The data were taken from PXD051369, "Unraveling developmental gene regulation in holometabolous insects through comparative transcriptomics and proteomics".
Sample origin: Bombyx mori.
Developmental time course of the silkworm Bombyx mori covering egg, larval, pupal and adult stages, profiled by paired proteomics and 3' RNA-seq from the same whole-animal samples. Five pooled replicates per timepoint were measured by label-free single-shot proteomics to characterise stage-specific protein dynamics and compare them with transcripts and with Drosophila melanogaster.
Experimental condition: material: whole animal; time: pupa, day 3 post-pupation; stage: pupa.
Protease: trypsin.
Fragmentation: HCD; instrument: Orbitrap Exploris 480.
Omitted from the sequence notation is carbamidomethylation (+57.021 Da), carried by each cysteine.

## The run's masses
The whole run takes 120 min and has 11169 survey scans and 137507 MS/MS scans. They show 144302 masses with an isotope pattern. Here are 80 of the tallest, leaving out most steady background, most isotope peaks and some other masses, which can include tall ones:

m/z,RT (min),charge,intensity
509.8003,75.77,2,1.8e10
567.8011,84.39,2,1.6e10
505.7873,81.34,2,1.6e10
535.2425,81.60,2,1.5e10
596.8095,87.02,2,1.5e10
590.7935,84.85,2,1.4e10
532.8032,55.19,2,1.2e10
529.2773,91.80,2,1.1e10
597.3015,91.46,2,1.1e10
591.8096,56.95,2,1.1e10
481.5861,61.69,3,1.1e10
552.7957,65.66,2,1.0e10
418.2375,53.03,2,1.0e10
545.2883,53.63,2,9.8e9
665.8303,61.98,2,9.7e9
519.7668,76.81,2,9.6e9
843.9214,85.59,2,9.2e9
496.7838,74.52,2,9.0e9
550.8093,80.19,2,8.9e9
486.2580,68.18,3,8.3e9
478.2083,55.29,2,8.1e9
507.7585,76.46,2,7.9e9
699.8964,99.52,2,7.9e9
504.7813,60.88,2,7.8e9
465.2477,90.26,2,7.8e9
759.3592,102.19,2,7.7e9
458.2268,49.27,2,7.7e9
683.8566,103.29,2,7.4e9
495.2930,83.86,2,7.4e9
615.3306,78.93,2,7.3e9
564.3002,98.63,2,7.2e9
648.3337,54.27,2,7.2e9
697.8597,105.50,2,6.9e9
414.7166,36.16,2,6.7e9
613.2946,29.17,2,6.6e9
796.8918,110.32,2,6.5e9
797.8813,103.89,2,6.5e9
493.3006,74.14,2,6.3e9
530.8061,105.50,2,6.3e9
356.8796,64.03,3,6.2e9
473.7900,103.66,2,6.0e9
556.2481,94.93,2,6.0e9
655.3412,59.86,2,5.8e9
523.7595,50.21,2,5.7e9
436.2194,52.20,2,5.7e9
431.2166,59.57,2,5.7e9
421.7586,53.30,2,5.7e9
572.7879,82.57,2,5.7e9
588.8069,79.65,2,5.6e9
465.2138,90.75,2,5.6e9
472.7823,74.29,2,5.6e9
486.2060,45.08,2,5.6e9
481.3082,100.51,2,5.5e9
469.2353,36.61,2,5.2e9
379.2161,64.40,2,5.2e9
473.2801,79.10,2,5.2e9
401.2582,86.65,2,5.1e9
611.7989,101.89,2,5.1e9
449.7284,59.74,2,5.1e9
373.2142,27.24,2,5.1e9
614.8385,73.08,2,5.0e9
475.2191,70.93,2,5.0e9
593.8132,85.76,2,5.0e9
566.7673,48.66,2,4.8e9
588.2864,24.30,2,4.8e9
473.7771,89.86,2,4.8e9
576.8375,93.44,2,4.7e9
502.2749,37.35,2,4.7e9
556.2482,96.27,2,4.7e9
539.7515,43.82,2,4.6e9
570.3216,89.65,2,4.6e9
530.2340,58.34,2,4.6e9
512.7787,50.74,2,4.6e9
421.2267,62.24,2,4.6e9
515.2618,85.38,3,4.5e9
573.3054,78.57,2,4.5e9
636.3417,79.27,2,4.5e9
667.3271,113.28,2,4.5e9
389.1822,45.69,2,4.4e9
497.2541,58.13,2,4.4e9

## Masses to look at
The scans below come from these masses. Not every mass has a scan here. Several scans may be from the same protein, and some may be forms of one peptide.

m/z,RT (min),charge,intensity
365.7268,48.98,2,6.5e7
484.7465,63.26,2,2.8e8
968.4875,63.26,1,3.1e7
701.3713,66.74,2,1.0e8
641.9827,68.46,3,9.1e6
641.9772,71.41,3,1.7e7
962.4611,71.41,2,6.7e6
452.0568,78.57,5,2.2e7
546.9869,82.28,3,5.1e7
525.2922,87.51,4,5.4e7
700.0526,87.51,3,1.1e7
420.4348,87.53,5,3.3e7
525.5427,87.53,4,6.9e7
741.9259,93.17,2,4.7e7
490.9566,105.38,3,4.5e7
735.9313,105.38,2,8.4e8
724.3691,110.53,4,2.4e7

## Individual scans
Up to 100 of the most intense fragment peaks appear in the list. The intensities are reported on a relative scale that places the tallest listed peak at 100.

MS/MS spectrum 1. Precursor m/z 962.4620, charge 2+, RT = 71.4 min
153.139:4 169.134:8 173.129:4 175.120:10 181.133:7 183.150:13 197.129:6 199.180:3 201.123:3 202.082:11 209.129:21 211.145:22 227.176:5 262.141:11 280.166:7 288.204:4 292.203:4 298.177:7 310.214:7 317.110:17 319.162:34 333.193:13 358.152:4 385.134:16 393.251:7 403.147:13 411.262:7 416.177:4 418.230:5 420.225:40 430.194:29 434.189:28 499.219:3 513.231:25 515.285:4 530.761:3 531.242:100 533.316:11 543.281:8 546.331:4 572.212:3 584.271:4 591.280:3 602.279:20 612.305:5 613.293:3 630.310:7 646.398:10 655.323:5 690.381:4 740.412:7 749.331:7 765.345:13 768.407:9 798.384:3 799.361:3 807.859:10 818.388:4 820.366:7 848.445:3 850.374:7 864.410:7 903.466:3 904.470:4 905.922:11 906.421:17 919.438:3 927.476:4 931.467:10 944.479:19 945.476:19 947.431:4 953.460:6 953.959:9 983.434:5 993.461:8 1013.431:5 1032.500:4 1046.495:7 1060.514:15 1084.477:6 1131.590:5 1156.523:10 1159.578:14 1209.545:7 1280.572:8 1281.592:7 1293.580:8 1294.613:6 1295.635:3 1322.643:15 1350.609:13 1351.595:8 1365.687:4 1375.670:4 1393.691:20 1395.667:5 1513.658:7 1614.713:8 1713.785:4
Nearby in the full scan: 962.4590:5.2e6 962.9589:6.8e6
Peak labels: 262.141 is y2, 319.162 is y3, 434.189 is y4, 531.242 is y5, 602.279 is y6, 765.345 is y7, 864.410 is y8, 993.461 is y9, 1156.523 is y10, 1293.580 is y11, 1350.609 is y12, 1513.658 is y13, 1614.713 is y14, 807.859 is y14++, 1713.785 is y15, 905.922 is y16++, 211.145 is b2, 310.214 is b3, 411.262 is b4, 768.407 is b7, 931.467 is b8, 1060.514 is b9, 530.761 is b9++, 1159.578 is b10, 1322.643 is b11, 1393.691 is b12, 416.177 is y4-H2O, 513.231 is y5-H2O, 584.271 is y6-H2O, 292.203 is b3-H2O, 393.251 is b4-H2O, 1375.670 is b12-H2O, 183.150 is a2, 740.412 is a7, 1131.590 is a10, 1365.687 is a12, 953.460 is precursor-H2O++, 953.959 is precursor-NH3++, 169.134 is PV-CO internal, 173.129 is VT-CO internal, 197.129 is PV internal, 201.123 is VT internal, 280.166 is PVT-H2O internal, 298.177 is PVT internal, 358.152 is YGH internal, 385.134 is PN(deam)GD internal, 655.323 is PVTYGH internal, 906.421 is y16++ M+1
Suggested sequence: LPVTYGHYEVYAPN(deam)GDK
Estimated probability: 0.99
Protein: Alpha-mannosidase (A0A8R2QWV3)

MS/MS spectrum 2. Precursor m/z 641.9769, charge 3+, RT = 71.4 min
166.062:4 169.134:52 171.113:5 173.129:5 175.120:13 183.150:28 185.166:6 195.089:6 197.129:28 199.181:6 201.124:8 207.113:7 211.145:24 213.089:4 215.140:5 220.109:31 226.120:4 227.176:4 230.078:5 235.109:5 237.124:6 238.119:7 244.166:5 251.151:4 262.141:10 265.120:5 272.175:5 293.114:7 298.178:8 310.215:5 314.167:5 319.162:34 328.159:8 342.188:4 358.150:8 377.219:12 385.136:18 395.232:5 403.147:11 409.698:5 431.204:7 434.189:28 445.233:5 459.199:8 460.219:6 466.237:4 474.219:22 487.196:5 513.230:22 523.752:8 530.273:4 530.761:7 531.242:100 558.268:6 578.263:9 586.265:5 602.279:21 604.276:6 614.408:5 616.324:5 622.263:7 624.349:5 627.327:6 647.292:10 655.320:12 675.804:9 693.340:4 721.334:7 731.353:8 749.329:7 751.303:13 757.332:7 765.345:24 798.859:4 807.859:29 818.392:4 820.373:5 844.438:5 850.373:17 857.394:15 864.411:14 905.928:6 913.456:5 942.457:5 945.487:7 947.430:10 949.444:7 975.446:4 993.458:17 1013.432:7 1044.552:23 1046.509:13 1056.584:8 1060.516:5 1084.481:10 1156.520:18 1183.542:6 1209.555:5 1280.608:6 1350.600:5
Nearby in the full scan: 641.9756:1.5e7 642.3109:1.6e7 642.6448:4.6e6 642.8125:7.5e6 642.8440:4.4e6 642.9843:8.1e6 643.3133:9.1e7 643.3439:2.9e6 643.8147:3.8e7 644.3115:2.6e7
The same neutral mass as scan 1, at another charge and at about the same time. The peaks in common include that scan's y6, y7, y8, y9, y10, y12, y14++ and y16++.
Peak labels: 262.141 is y2, 319.162 is y3, 434.189 is y4, 531.242 is y5, 602.279 is y6, 765.345 is y7, 864.411 is y8, 993.458 is y9, 1156.520 is y10, 647.292 is y11++, 1350.600 is y12, 675.804 is y12++, 757.332 is y13++, 807.859 is y14++, 857.394 is y15++, 905.928 is y16++, 211.145 is b2, 310.215 is b3, 466.237 is b8++, 1060.516 is b9, 530.761 is b9++, 513.230 is y5-H2O, 975.446 is y9-H2O, 798.859 is y14-H2O++, 913.456 is b8-H2O, 183.150 is a2, 169.134 is PV-CO internal, 173.129 is VT-CO internal, 195.089 is GH internal, 197.129 is PV internal, 201.124 is VT internal, 207.113 is YA-CO internal, 213.089 is PN(deam) internal, 235.109 is YA internal, 237.124 is TY-CO internal, 265.120 is TY internal, 293.114 is YE internal, 298.178 is PVT internal, 358.150 is YGH internal, 385.136 is PN(deam)GD internal, 459.199 is TYGH internal, 487.196 is GHYE internal, 655.320 is PVTYGH internal
Suggested sequence: LPVTYGHYEVYAPN(deam)GDK
Estimated probability: 0.99
Protein: Alpha-mannosidase (A0A8R2QWV3)

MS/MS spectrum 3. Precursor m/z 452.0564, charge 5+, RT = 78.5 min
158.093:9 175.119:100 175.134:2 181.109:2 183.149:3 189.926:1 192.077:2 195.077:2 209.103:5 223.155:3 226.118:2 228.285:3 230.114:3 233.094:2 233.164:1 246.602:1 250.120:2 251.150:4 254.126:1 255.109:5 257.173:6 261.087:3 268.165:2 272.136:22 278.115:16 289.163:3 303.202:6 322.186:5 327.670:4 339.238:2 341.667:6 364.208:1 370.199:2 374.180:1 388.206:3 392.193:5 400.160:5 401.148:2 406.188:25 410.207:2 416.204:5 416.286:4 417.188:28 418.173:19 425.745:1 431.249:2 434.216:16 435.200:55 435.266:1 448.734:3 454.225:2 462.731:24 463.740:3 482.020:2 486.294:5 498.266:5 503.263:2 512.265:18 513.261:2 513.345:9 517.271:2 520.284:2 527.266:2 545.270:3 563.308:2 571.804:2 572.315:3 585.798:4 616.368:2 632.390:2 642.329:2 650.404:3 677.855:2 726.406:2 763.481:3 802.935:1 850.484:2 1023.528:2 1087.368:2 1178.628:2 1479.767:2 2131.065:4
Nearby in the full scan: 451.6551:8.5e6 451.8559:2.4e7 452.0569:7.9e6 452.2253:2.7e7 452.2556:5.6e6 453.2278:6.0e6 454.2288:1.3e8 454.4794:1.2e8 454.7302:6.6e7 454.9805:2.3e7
Peak labels: 303.202 is y3, 416.286 is y4, 513.345 is y5, 257.173 is y5++, 650.404 is y6, 763.481 is y7, 486.294 is y9++, 616.368 is y11++, 545.270 is b5, 341.667 is b6++, 406.188 is b7++, 462.731 is b8++, 1023.528 is b9, 512.265 is b9++, 585.798 is b10++, 677.855 is b12++, 802.935 is b14++, 503.263 is b9-H2O++, 517.271 is a5, 268.165 is PLG internal, 322.186 is IAH internal, 388.206 is HLH internal
Suggested sequence: RSEATHELVFIAHLHPLGVK via the M+2 peak
Estimated probability: 0.99
Protein: Alpha-mannosidase (A0A8R2QWV3)

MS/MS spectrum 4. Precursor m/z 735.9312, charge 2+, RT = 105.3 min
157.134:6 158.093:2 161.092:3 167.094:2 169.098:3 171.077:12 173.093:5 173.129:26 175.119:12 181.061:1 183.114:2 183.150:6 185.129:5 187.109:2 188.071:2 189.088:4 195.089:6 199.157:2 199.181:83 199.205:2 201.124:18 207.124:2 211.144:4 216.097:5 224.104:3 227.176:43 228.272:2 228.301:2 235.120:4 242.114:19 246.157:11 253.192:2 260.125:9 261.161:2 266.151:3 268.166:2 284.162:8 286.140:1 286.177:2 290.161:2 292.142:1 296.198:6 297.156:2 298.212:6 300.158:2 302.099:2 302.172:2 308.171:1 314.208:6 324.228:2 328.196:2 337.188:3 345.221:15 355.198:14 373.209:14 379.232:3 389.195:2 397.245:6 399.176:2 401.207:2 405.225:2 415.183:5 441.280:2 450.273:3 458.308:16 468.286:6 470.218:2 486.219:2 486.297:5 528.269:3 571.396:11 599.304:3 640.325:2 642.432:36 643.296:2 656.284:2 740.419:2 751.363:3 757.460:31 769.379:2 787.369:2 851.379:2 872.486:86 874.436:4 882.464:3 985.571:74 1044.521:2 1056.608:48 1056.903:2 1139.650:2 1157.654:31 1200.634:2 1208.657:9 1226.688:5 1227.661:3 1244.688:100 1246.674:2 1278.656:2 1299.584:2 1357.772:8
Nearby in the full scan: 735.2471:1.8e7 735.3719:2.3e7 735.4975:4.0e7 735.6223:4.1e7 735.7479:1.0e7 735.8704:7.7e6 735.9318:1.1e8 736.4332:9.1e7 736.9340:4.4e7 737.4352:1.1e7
Peak labels: 175.119 is y1, 246.157 is y2, 458.308 is y4, 571.396 is y5, 642.432 is y6, 757.460 is y7, 379.232 is y7++, 872.486 is y8, 985.571 is y9, 1056.608 is y10, 1157.654 is y11, 1244.688 is y12, 1357.772 is y13, 227.176 is b2, 314.208 is b3, 486.297 is b5, 158.093 is y1-NH3, 328.196 is y3-NH3, 441.280 is y4-NH3, 1139.650 is y11-H2O, 1226.688 is y12-H2O, 1227.661 is y12-NH3, 296.198 is b3-H2O, 397.245 is b4-H2O, 468.286 is b5-H2O, 882.464 is b9-H2O, 199.181 is a2, 157.134 is AI-CO internal, 161.092 is ST-CO internal, 171.077 is ST-H2O internal, 173.093 is TA internal, 173.129 is LS-CO internal, 183.114 is LS-H2O internal, 185.129 is AI internal, 189.088 is ST internal, 201.124 is LS internal, 242.114 is STA-H2O internal, 260.125 is STA internal, 268.166 is TAI-H2O internal, 284.162 is LST-H2O internal, 286.177 is TAI internal, 298.212 is ALL internal, 300.158 is AID internal, 302.099 is DDA internal, 302.172 is LST internal, 373.209 is LSTA internal, 401.207 is TAID internal, 415.183 is AIDD internal
Suggested sequence: ILSTAIDDALLVAR
Estimated probability: 0.99
Protein: Alpha-mannosidase (A0A8R2QWV3)

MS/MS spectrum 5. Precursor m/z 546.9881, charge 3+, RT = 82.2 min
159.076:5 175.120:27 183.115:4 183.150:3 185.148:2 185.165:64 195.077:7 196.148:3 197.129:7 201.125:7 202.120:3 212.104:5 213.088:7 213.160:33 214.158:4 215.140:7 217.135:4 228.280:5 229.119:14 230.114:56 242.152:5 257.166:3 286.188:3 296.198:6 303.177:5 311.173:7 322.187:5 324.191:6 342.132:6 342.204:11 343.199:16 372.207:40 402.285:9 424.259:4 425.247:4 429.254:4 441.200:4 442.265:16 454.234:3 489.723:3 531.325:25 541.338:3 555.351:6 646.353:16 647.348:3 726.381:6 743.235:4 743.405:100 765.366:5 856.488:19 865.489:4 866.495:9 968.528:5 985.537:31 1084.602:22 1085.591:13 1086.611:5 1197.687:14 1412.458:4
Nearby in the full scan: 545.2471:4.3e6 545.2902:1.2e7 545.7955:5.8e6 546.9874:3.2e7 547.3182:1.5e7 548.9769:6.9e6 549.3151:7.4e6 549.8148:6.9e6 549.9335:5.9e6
Peak labels: 175.120 is y1, 402.285 is y3, 531.325 is y4, 646.353 is y5, 743.405 is y6, 372.207 is y6++, 856.488 is y7, 985.537 is y8, 1084.602 is y9, 1197.687 is y10, 213.160 is b2, 442.265 is b4, 555.351 is b5, 286.188 is y2-NH3, 726.381 is y6-NH3, 296.198 is b3-H2O, 424.259 is b4-H2O, 185.165 is a2, 183.115 is VT-H2O internal, 201.125 is VT internal, 202.120 is TQ-CO internal, 212.104 is TQ-H2O internal, 213.088 is PD internal, 229.119 is VE internal, 230.114 is TQ internal, 242.152 is QL internal, 324.191 is LVE-H2O internal, 342.132 is PDE internal, 342.204 is LVE internal, 343.199 is TQL internal, 441.200 is PDEV internal
Suggested sequence: IVTQLVEIPDEVKR
Estimated probability: 0.99
Protein: Alpha-mannosidase (A0A8R2QWV3)

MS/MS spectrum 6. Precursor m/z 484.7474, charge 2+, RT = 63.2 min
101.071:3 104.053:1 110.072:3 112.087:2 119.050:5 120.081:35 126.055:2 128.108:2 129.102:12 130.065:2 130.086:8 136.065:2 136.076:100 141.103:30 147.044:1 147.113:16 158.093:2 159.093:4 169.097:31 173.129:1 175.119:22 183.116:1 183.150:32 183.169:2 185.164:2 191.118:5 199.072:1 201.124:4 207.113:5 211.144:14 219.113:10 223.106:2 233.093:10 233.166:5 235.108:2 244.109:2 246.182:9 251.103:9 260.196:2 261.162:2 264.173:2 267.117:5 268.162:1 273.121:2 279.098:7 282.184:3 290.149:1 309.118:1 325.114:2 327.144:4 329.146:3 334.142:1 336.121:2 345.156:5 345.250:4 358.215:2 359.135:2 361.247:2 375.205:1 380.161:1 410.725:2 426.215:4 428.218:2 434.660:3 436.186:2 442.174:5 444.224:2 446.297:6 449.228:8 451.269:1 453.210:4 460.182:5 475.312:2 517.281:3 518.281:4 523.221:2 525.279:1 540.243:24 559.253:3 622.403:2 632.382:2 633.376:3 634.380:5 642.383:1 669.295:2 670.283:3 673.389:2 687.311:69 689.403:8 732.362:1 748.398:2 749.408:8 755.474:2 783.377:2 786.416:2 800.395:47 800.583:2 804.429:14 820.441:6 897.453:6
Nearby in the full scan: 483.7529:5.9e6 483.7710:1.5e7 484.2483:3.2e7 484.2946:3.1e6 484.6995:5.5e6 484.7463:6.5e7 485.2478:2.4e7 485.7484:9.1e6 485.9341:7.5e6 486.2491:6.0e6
Peak labels: 175.119 is y1, 290.149 is y2, 453.210 is y3, 540.243 is y4, 687.311 is y5, 800.395 is y6, 897.453 is y7, 449.228 is y7++, 169.097 is b2, 282.184 is b3, 158.093 is y1-NH3, 273.121 is y2-NH3, 436.186 is y3-NH3, 523.221 is y4-NH3, 669.295 is y5-H2O, 670.283 is y5-NH3, 783.377 is y6-NH3, 264.173 is b3-H2O, 141.103 is a2, 183.150 is PL-CO internal, 207.113 is FS-CO internal, 211.144 is PL internal, 223.106 is SY-CO internal, 233.093 is SY-H2O internal, 233.166 is LF-CO internal, 235.108 is FS internal, 251.103 is SY internal, 261.162 is LF internal, 279.098 is YD internal, 358.215 is PLF internal, 112.087 is Imm-R-NH3, 120.081 is Imm-F, 136.076 is Imm-Y
Suggested sequence: APLFSYDR
Estimated probability: 0.99
Protein: Alpha-mannosidase (A0A8R2QWV3)

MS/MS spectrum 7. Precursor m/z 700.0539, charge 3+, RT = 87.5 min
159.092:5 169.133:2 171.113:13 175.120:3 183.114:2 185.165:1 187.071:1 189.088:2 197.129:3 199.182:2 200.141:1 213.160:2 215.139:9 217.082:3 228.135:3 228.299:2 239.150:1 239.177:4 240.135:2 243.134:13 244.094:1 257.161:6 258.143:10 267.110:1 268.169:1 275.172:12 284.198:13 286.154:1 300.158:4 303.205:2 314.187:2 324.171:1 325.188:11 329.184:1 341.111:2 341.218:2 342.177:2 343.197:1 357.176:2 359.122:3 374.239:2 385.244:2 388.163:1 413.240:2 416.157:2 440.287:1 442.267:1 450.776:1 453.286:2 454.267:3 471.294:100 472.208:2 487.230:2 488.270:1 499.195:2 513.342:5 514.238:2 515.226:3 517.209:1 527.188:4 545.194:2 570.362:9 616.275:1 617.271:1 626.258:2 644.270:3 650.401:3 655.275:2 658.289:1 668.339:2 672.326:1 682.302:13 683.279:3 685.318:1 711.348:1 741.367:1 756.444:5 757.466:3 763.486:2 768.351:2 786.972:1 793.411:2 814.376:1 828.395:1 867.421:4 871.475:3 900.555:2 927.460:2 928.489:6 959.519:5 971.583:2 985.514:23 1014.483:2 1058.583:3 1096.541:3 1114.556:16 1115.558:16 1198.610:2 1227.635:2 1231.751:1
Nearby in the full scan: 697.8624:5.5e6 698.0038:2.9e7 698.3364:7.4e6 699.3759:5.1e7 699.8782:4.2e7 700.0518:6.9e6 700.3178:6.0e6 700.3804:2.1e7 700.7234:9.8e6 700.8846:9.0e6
Peak labels: 303.205 is y3, 513.342 is y5, 650.401 is y6, 763.486 is y7, 900.555 is y8, 450.776 is y8++, 971.583 is y9, 1231.751 is y11, 786.972 is y14++, 217.082 is b2, 655.275 is b6, 768.351 is b7, 867.421 is b8, 1014.483 is b9, 1198.610 is b11, 668.339 is b12++, 793.411 is b14++, 442.267 is y8-NH3++, 189.088 is a2
Suggested sequence: SEATHELVFIAHLHPLGVK
Estimated probability: 0.90
Protein: Alpha-mannosidase (A0A8R2QWV3)
Looks chimeric with: GLIEGGDWVPVQK, charge 2, m/z 699.38; its peaks: 171.113 is b2, 275.172 is y2, 284.198 is b3, 374.239 is y3, 413.240 is b4, 471.294 is y4, 570.362 is y5, 756.444 is y6, 828.395 is b8, 871.475 is y7, 927.460 is b9, 928.489 is y8, 985.514 is y9, 1114.556 is y10, 1227.635 is y11

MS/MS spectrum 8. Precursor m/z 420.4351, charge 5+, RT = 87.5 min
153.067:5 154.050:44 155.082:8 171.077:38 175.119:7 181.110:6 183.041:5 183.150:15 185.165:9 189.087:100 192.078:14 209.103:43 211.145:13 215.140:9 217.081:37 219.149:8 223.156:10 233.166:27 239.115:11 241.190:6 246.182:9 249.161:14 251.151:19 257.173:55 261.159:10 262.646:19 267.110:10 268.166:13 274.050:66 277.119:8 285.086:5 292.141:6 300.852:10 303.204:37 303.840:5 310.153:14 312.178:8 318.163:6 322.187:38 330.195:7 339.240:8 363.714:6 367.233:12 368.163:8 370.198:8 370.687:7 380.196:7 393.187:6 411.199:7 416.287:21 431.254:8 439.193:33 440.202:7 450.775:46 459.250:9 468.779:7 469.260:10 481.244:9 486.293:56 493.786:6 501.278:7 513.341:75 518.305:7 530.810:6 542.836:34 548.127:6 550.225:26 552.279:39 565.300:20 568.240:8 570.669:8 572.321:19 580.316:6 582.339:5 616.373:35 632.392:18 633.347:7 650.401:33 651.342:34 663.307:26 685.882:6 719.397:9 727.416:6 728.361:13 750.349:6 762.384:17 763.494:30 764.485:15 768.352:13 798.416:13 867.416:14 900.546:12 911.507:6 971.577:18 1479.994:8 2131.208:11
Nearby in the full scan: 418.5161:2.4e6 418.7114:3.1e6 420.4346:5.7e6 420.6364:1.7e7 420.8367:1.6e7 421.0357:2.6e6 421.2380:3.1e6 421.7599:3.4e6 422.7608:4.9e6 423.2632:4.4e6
The same neutral mass as scan 7, in a different charge state and at about the same time. The peaks in common include that scan's b7, b8, y3, y5, y6, y8, y8++ and y9.
Peak labels: 246.182 is y2, 303.204 is y3, 416.287 is y4, 513.341 is y5, 257.173 is y5++, 650.401 is y6, 900.546 is y8, 450.775 is y8++, 300.852 is y8+++, 971.577 is y9, 486.293 is y9++, 542.836 is y10++, 616.373 is y11++, 570.669 is y15+++, 217.081 is b2, 768.352 is b7, 867.416 is b8, 750.349 is b7-H2O, 189.087 is a2, 181.110 is AH-CO internal, 183.150 is PL-CO internal, 209.103 is AH internal, 211.145 is PL internal, 223.156 is HL-CO internal, 233.166 is FI-CO internal, 239.115 is TH internal, 251.151 is HL internal, 261.159 is FI internal, 267.110 is HE internal, 268.166 is PLG internal, 292.141 is ATH-H2O internal, 310.153 is ATH internal, 322.187 is IAH internal, 367.233 is PLGV internal, 380.196 is HEL internal, 439.193 is EATH internal, 459.250 is AHLH internal, 469.260 is FIAH internal, 481.244 is THEL internal
Suggested sequence: SEATHELVFIAHLHPLGVK
Estimated probability: 0.99
Protein: Alpha-mannosidase (A0A8R2QWV3)

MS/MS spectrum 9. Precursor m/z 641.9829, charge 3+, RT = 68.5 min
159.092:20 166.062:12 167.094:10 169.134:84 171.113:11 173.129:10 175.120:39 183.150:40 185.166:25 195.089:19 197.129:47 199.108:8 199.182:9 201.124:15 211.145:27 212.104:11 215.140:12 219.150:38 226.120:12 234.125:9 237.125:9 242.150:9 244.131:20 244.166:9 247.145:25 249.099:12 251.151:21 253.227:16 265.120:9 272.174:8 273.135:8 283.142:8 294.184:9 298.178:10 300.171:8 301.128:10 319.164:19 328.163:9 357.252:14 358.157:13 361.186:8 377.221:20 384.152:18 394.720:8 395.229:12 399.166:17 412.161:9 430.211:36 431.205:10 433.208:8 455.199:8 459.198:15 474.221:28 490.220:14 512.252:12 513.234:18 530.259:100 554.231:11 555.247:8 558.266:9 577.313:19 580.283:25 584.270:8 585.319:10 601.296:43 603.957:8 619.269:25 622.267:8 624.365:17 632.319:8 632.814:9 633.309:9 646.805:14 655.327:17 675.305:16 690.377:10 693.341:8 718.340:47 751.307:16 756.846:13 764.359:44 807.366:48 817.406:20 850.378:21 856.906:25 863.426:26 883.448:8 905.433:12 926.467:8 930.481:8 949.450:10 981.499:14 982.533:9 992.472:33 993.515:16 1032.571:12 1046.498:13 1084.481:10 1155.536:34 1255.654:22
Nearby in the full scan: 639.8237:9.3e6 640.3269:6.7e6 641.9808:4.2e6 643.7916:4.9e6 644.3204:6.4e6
Peak labels: 319.164 is y3, 433.208 is y4, 530.259 is y5, 601.296 is y6, 764.359 is y7, 863.426 is y8, 992.472 is y9, 1155.536 is y10, 646.805 is y11++, 675.305 is y12++, 756.846 is y13++, 807.366 is y14++, 856.906 is y15++, 905.433 is y16++, 603.957 is y16+++, 211.145 is b2, 244.131 is y2-H2O, 512.252 is y5-H2O, 513.234 is y5-NH3, 584.270 is y6-NH3, 183.150 is a2, 283.142 is APN internal, 298.178 is PVT internal, 384.152 is PNGD internal, 459.198 is TYGH internal, 555.247 is YEVY internal, 655.327 is PVTYGH internal
Suggested sequence: LPVTYGHYEVYAPNGDK via the M+1 peak
Estimated probability: 0.99
Protein: Alpha-mannosidase (A0A8R2QWV3)

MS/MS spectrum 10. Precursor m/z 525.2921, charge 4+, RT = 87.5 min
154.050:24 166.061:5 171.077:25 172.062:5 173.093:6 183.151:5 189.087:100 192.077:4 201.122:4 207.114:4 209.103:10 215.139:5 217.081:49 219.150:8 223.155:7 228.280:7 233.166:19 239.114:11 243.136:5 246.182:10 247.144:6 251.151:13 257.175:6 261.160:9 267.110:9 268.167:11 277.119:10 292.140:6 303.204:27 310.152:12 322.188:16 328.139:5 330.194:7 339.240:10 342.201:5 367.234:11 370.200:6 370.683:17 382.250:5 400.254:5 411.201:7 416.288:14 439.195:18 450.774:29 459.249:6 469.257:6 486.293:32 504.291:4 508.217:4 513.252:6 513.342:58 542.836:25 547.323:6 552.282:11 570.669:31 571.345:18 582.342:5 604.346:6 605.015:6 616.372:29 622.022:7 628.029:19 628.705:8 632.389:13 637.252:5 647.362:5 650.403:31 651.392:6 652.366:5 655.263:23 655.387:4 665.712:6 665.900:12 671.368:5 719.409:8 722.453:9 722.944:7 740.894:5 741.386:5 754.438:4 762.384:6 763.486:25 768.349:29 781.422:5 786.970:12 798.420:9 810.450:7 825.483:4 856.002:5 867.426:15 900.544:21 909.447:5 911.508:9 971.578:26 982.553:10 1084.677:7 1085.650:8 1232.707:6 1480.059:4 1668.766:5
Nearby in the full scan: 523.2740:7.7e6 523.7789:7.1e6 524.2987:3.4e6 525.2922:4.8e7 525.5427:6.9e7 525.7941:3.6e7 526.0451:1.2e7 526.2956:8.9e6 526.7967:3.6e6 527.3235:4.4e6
Same neutral mass as scan 8, at another charge and at about the same time. Recurring here: scan 8's y6, y8, y8++, y9, y9++, y10++, y11++ and y15+++.
Peak labels: 246.182 is y2, 303.204 is y3, 416.288 is y4, 513.342 is y5, 257.175 is y5++, 650.403 is y6, 763.486 is y7, 382.250 is y7++, 900.544 is y8, 450.774 is y8++, 971.578 is y9, 486.293 is y9++, 1084.677 is y10, 542.836 is y10++, 616.372 is y11++, 665.900 is y12++, 722.453 is y13++, 786.970 is y14++, 570.669 is y15+++, 604.346 is y16+++, 628.029 is y17+++, 217.081 is b2, 655.263 is b6, 328.139 is b6++, 768.349 is b7, 867.426 is b8, 508.217 is b5-H2O, 637.252 is b6-H2O, 189.087 is a2, 173.093 is AT internal, 209.103 is AH internal, 215.139 is EL-CO internal, 219.150 is VF-CO internal, 223.155 is HL-CO internal, 233.166 is FI-CO internal, 239.114 is TH internal, 243.136 is EL internal, 247.144 is VF internal, 251.151 is HL internal, 261.160 is FI internal, 267.110 is HE internal, 268.167 is PLG internal, 292.140 is ATH-H2O internal, 310.152 is ATH internal, 322.188 is IAH internal, 342.201 is ELV internal, 367.234 is PLGV internal, 439.195 is EATH internal, 459.249 is AHLH internal, 469.257 is FIAH internal
Suggested sequence: SEATHELVFIAHLHPLGVK
Estimated probability: 0.99
Protein: Alpha-mannosidase (A0A8R2QWV3)

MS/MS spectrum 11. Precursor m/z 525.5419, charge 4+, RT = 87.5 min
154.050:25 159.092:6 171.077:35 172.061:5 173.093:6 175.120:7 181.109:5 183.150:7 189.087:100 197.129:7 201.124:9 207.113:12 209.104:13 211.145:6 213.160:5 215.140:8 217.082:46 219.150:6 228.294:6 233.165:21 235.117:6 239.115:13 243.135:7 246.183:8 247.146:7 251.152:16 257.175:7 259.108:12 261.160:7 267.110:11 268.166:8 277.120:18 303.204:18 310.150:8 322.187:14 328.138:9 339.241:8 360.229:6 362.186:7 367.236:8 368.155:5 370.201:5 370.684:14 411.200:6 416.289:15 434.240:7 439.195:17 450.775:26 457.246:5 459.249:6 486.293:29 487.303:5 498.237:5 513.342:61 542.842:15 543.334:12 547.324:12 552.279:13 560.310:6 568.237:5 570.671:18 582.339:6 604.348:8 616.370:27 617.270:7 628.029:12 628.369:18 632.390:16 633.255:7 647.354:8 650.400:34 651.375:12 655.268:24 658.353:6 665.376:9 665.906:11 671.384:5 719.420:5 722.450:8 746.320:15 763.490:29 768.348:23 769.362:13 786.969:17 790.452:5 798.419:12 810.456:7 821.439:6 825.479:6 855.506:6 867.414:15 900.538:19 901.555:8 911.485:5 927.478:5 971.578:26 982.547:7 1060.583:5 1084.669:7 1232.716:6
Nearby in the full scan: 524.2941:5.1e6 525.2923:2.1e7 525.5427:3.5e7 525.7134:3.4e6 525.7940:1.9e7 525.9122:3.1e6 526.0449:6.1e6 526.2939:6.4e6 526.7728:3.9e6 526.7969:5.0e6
Peak labels: 246.183 is y2, 303.204 is y3, 416.289 is y4, 513.342 is y5, 257.175 is y5++, 650.400 is y6, 763.490 is y7, 900.538 is y8, 450.775 is y8++, 971.578 is y9, 486.293 is y9++, 1084.669 is y10, 542.842 is y10++, 616.370 is y11++, 665.906 is y12++, 722.450 is y13++, 786.969 is y14++, 855.506 is y15++, 570.671 is y15+++, 604.348 is y16+++, 628.029 is y17+++, 217.082 is b2, 655.268 is b6, 328.138 is b6++, 768.348 is b7, 867.414 is b8, 189.087 is a2, 173.093 is AT internal, 181.109 is AH-CO internal, 183.150 is PL-CO internal, 209.104 is AH internal, 211.145 is PL internal, 213.160 is LV internal, 215.140 is EL-CO internal, 219.150 is VF-CO internal, 233.165 is FI-CO internal, 239.115 is TH internal, 243.135 is EL internal, 247.146 is VF internal, 251.152 is HL internal, 261.160 is FI internal, 267.110 is HE internal, 268.166 is PLG internal, 310.150 is ATH internal, 322.187 is IAH internal, 360.229 is LVF internal, 367.236 is PLGV internal, 368.155 is THE internal, 439.195 is EATH internal, 459.249 is AHLH internal, 628.369 is y17+++ M+1
Suggested sequence: SEATHELVFIAHLHPLGVK via the M+1 peak
Estimated probability: 0.99
Protein: Alpha-mannosidase (A0A8R2QWV3)

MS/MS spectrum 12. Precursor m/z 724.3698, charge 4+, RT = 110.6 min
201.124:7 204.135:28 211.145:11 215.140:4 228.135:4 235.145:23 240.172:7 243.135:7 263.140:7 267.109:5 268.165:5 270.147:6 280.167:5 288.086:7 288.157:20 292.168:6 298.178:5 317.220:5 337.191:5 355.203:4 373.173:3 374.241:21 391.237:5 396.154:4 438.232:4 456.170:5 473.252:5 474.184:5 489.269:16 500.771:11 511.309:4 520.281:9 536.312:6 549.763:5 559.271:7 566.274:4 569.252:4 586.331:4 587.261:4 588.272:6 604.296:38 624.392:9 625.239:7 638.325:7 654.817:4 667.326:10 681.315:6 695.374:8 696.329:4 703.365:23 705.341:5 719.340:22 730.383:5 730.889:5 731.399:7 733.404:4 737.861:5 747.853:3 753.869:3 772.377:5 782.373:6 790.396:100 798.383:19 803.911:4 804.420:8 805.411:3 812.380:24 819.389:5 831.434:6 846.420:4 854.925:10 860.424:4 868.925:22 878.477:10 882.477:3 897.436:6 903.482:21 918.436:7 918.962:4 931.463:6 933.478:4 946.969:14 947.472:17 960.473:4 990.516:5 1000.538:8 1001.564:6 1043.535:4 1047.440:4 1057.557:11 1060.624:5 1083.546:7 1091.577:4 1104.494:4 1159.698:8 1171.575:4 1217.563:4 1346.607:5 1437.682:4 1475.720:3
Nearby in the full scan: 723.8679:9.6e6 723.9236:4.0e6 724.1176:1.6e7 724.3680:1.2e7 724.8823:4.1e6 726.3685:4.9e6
Peak labels: 204.135 is y2, 317.220 is y3, 374.241 is y4, 489.269 is y5, 604.296 is y6, 703.365 is y7, 790.396 is y8, 903.482 is y9, 1000.538 is y10, 500.771 is y10++, 1057.557 is y11, 263.140 is b2, 391.237 is b3, 520.281 is b4, 782.373 is b6, 1171.575 is b9, 654.817 is b10++, 1437.682 is b11, 719.340 is b11++, 812.380 is b12++, 868.925 is b13++, 946.969 is b15++, 235.145 is a2, 201.124 is IS internal, 211.145 is PI internal, 215.140 is IE-CO internal, 228.135 is GIG internal, 243.135 is IE internal, 267.109 is EH internal, 268.165 is GPI internal, 280.167 is PIS-H2O internal, 288.086 is DDG internal, 292.168 is YK internal, 298.178 is PIS internal, 396.154 is EHE internal, 566.274 is HEWL internal, 947.472 is b15++ M+1
Suggested sequence: VYKEFDFIEHEWLVGPISVDDGIGK via the M+2 peak
Estimated probability: 0.99
Protein: Alpha-mannosidase (A0A8R2QWV3)

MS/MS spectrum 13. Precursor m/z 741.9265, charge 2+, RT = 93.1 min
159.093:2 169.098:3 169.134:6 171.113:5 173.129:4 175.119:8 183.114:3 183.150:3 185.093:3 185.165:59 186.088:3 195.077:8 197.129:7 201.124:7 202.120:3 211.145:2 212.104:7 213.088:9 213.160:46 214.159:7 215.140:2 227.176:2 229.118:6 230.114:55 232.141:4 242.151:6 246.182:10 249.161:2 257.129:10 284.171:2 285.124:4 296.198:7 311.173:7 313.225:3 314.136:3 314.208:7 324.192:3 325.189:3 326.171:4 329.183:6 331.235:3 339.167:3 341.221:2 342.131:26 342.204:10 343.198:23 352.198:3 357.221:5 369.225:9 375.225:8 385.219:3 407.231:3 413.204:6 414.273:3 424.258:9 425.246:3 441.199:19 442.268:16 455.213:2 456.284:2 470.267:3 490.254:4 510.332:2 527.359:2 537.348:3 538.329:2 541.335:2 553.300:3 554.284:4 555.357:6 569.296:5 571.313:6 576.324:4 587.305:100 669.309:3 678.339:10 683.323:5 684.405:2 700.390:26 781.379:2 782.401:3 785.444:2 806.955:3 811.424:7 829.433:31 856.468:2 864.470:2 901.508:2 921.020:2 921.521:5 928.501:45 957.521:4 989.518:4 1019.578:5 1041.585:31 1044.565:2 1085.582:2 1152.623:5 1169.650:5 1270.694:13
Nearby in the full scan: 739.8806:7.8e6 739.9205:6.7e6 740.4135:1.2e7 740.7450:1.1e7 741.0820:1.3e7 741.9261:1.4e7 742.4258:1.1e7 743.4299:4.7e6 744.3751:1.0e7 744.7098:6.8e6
Compared with scan 5, this peptide measures about 156.10 Da lighter. Recurring here: that scan's b2, b4 and b5. Moved by the same mass: scan 5's y3 to 246.182 (y2 here), y4 to 375.225 (y3 here), y5 to 490.254 (y4 here), y6 to 587.305 (y5 here), y7 to 700.390 (y6 here).
Peak labels: 246.182 is y2, 375.225 is y3, 490.254 is y4, 587.305 is y5, 700.390 is y6, 829.433 is y7, 928.501 is y8, 1041.585 is y9, 1169.650 is y10, 1270.694 is y11, 213.160 is b2, 314.208 is b3, 442.268 is b4, 555.357 is b5, 569.296 is y5-H2O, 811.424 is y7-H2O, 1152.623 is y10-NH3, 576.324 is y10-H2O++, 296.198 is b3-H2O, 424.258 is b4-H2O, 538.329 is b5-NH3, 185.165 is a2, 414.273 is a4, 527.359 is a5, 173.129 is VT-CO internal, 183.114 is VT-H2O internal, 183.150 is IP-CO internal, 185.093 is PD-CO internal, 201.124 is VT internal, 202.120 is TQ-CO internal, 211.145 is IP internal, 212.104 is TQ-H2O internal, 213.088 is PD internal, 229.118 is VE internal, 230.114 is TQ internal, 242.151 is QL internal, 311.173 is VTQ-H2O internal, 324.192 is LVE-H2O internal, 325.189 is TQL-H2O internal, 326.171 is IPD internal, 329.183 is VTQ internal, 341.221 is QLV internal, 342.131 is PDE internal, 342.204 is LVE internal, 343.198 is TQL internal, 441.199 is PDEV internal, 455.213 is EIPD internal
Suggested sequence: IVTQLVEIPDEVK
Estimated probability: 0.99
Protein: Alpha-mannosidase (A0A8R2QWV3)

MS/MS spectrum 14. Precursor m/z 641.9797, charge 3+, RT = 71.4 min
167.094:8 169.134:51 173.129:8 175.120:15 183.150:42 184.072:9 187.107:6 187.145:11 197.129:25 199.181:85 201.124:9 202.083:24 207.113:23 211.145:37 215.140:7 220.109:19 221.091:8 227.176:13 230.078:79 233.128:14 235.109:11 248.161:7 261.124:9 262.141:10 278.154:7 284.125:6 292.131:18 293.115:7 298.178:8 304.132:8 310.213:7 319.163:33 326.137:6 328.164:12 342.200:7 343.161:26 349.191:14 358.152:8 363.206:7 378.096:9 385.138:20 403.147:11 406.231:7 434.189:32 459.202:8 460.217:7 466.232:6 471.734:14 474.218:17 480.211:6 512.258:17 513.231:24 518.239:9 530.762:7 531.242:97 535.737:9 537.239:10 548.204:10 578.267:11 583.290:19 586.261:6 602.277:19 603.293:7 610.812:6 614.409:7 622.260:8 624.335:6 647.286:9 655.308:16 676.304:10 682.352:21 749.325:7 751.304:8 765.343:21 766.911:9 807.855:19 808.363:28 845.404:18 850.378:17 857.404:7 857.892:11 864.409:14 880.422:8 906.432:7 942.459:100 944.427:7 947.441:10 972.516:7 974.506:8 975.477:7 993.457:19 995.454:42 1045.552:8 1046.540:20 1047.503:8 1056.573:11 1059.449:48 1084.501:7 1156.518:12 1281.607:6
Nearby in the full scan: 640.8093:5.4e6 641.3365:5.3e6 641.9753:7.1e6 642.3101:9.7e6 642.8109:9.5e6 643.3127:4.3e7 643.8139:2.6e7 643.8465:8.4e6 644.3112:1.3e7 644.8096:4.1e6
Same neutral mass as scan 1, at another charge and at about the same time. Recurring here: that scan's y4, y5, y6, y7, y8, y9, y10 and y14++.
Peak labels: 262.141 is y2, 319.163 is y3, 434.189 is y4, 531.242 is y5, 602.277 is y6, 765.343 is y7, 864.409 is y8, 993.457 is y9, 1156.518 is y10, 647.286 is y11++, 807.855 is y14++, 857.404 is y15++, 211.145 is b2, 310.213 is b3, 466.232 is b8++, 530.762 is b9++, 513.231 is y5-H2O, 183.150 is a2, 284.125 is APN(deam) internal, 298.178 is PVT internal, 358.152 is YGH internal, 385.138 is PN(deam)GD internal, 459.202 is TYGH internal, 808.363 is y14++ M+1
Suggested sequence: LPVTYGHYEVYAPN(deam)GDK
Estimated probability: 0.99
Protein: Alpha-mannosidase (A0A8R2QWV3)

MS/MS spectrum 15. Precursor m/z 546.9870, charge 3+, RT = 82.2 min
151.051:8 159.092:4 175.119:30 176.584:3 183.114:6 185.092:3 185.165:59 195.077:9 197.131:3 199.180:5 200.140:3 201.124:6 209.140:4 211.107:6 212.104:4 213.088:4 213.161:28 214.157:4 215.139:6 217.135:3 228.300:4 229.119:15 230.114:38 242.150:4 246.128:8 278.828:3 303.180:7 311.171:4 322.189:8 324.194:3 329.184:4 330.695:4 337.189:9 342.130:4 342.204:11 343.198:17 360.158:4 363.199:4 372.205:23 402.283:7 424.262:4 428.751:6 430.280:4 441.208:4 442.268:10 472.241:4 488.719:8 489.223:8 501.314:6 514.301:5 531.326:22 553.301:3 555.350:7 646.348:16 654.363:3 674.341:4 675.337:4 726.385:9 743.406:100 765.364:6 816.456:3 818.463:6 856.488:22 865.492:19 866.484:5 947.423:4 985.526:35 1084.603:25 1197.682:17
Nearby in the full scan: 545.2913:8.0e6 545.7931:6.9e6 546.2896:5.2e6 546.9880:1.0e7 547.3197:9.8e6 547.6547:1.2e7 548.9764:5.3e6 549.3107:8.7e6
Same precursor as scan 5 and at about the same time. The peaks in common include that scan's y4, y5, y6, y6++, y7, y8, y9 and y10.
Peak labels: 175.119 is y1, 402.283 is y3, 531.326 is y4, 646.348 is y5, 743.406 is y6, 372.205 is y6++, 856.488 is y7, 428.751 is y7++, 985.526 is y8, 1084.603 is y9, 1197.682 is y10, 213.161 is b2, 442.268 is b4, 555.350 is b5, 514.301 is y4-NH3, 726.385 is y6-NH3, 363.199 is y6-H2O++, 654.363 is y11-H2O++, 424.262 is b4-H2O, 185.165 is a2, 183.114 is VT-H2O internal, 185.092 is PD-CO internal, 201.124 is VT internal, 211.107 is VE-H2O internal, 212.104 is TQ-H2O internal, 213.088 is PD internal, 214.157 is QL-CO internal, 229.119 is VE internal, 230.114 is TQ internal, 242.150 is QL internal, 311.171 is VTQ-H2O internal, 324.194 is LVE-H2O internal, 329.184 is VTQ internal, 342.130 is PDE internal, 342.204 is LVE internal, 343.198 is TQL internal, 472.241 is DEVK internal
Suggested sequence: IVTQLVEIPDEVKR
Estimated probability: 0.99
Protein: Alpha-mannosidase (A0A8R2QWV3)

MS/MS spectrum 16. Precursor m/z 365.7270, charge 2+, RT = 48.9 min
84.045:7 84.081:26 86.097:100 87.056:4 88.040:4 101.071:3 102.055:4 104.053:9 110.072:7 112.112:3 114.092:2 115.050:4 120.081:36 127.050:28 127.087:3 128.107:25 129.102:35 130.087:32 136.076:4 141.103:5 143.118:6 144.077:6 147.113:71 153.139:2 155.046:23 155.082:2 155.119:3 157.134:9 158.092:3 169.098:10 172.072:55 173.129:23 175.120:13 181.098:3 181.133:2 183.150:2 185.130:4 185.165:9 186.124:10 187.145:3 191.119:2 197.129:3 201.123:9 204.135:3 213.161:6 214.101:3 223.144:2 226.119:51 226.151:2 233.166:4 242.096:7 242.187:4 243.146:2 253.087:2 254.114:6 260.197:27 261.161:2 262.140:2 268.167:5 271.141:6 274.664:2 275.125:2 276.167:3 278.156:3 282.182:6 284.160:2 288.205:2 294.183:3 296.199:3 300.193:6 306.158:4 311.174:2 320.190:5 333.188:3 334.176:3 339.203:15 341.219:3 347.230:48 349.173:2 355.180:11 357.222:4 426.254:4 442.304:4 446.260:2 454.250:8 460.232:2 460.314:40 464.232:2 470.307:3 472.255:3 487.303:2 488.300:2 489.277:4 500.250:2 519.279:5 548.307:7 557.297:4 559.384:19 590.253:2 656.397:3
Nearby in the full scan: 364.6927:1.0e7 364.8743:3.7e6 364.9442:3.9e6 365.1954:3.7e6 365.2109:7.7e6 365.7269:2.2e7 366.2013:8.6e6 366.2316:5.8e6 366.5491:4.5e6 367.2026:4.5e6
Peak labels: 147.113 is y1, 260.197 is y2, 347.230 is y3, 460.314 is y4, 559.384 is y5, 172.072 is b2, 271.141 is b3, 129.102 is y1-H2O, 130.087 is y1-NH3, 242.187 is y2-H2O, 442.304 is y4-H2O, 656.397 is y6-NH3, 155.046 is b2-NH3, 254.114 is b3-NH3, 144.077 is a2, 243.146 is a3, 173.129 is LS-CO internal, 185.165 is VL-CO internal, 201.123 is LS internal, 213.161 is VL internal, 282.182 is VLS-H2O internal, 300.193 is VLS internal, 84.081 is Imm-K-NH3, 86.097 is Imm-L/I, 87.056 is Imm-N
Suggested sequence: GNVLSIK
Estimated probability: 0.75
Protein: Alpha-mannosidase (A0A8R2QWV3), if the peptide is right

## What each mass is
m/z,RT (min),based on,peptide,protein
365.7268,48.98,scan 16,GNVLSIK (uncertain),"Alpha-mannosidase (A0A8R2QWV3), if the peptide is right"
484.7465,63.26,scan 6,APLFSYDR,Alpha-mannosidase (A0A8R2QWV3)
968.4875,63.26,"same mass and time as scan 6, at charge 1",APLFSYDR,Alpha-mannosidase (A0A8R2QWV3)
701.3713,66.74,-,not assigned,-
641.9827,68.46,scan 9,LPVTYGHYEVYAPNGDK via the M+1 peak,Alpha-mannosidase (A0A8R2QWV3)
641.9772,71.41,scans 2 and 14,LPVTYGHYEVYAPN(deam)GDK,Alpha-mannosidase (A0A8R2QWV3)
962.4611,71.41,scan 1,LPVTYGHYEVYAPN(deam)GDK,Alpha-mannosidase (A0A8R2QWV3)
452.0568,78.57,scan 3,RSEATHELVFIAHLHPLGVK via the M+2 peak,Alpha-mannosidase (A0A8R2QWV3)
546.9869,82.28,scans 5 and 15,IVTQLVEIPDEVKR,Alpha-mannosidase (A0A8R2QWV3)
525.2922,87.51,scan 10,SEATHELVFIAHLHPLGVK,Alpha-mannosidase (A0A8R2QWV3)
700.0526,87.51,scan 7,SEATHELVFIAHLHPLGVK,Alpha-mannosidase (A0A8R2QWV3)
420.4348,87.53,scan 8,SEATHELVFIAHLHPLGVK,Alpha-mannosidase (A0A8R2QWV3)
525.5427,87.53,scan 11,SEATHELVFIAHLHPLGVK via the M+1 peak,Alpha-mannosidase (A0A8R2QWV3)
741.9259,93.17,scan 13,IVTQLVEIPDEVK,Alpha-mannosidase (A0A8R2QWV3)
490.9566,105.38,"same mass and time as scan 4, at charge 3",ILSTAIDDALLVAR,Alpha-mannosidase (A0A8R2QWV3)
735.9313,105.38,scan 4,ILSTAIDDALLVAR,Alpha-mannosidase (A0A8R2QWV3)
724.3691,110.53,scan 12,VYKEFDFIEHEWLVGPISVDDGIGK via the M+2 peak,Alpha-mannosidase (A0A8R2QWV3)

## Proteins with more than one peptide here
- Scans 1, 2, 3, 4, 5, 6, 7, 8, 9, 10, 11, 12, 13, 14 and 15: 8 peptides of Alpha-mannosidase (A0A8R2QWV3). These scans cover residues 447-460, 474-481, 516-546, 551-570 and 722-746 of its 1035 residues. Scan 16 may belong here too.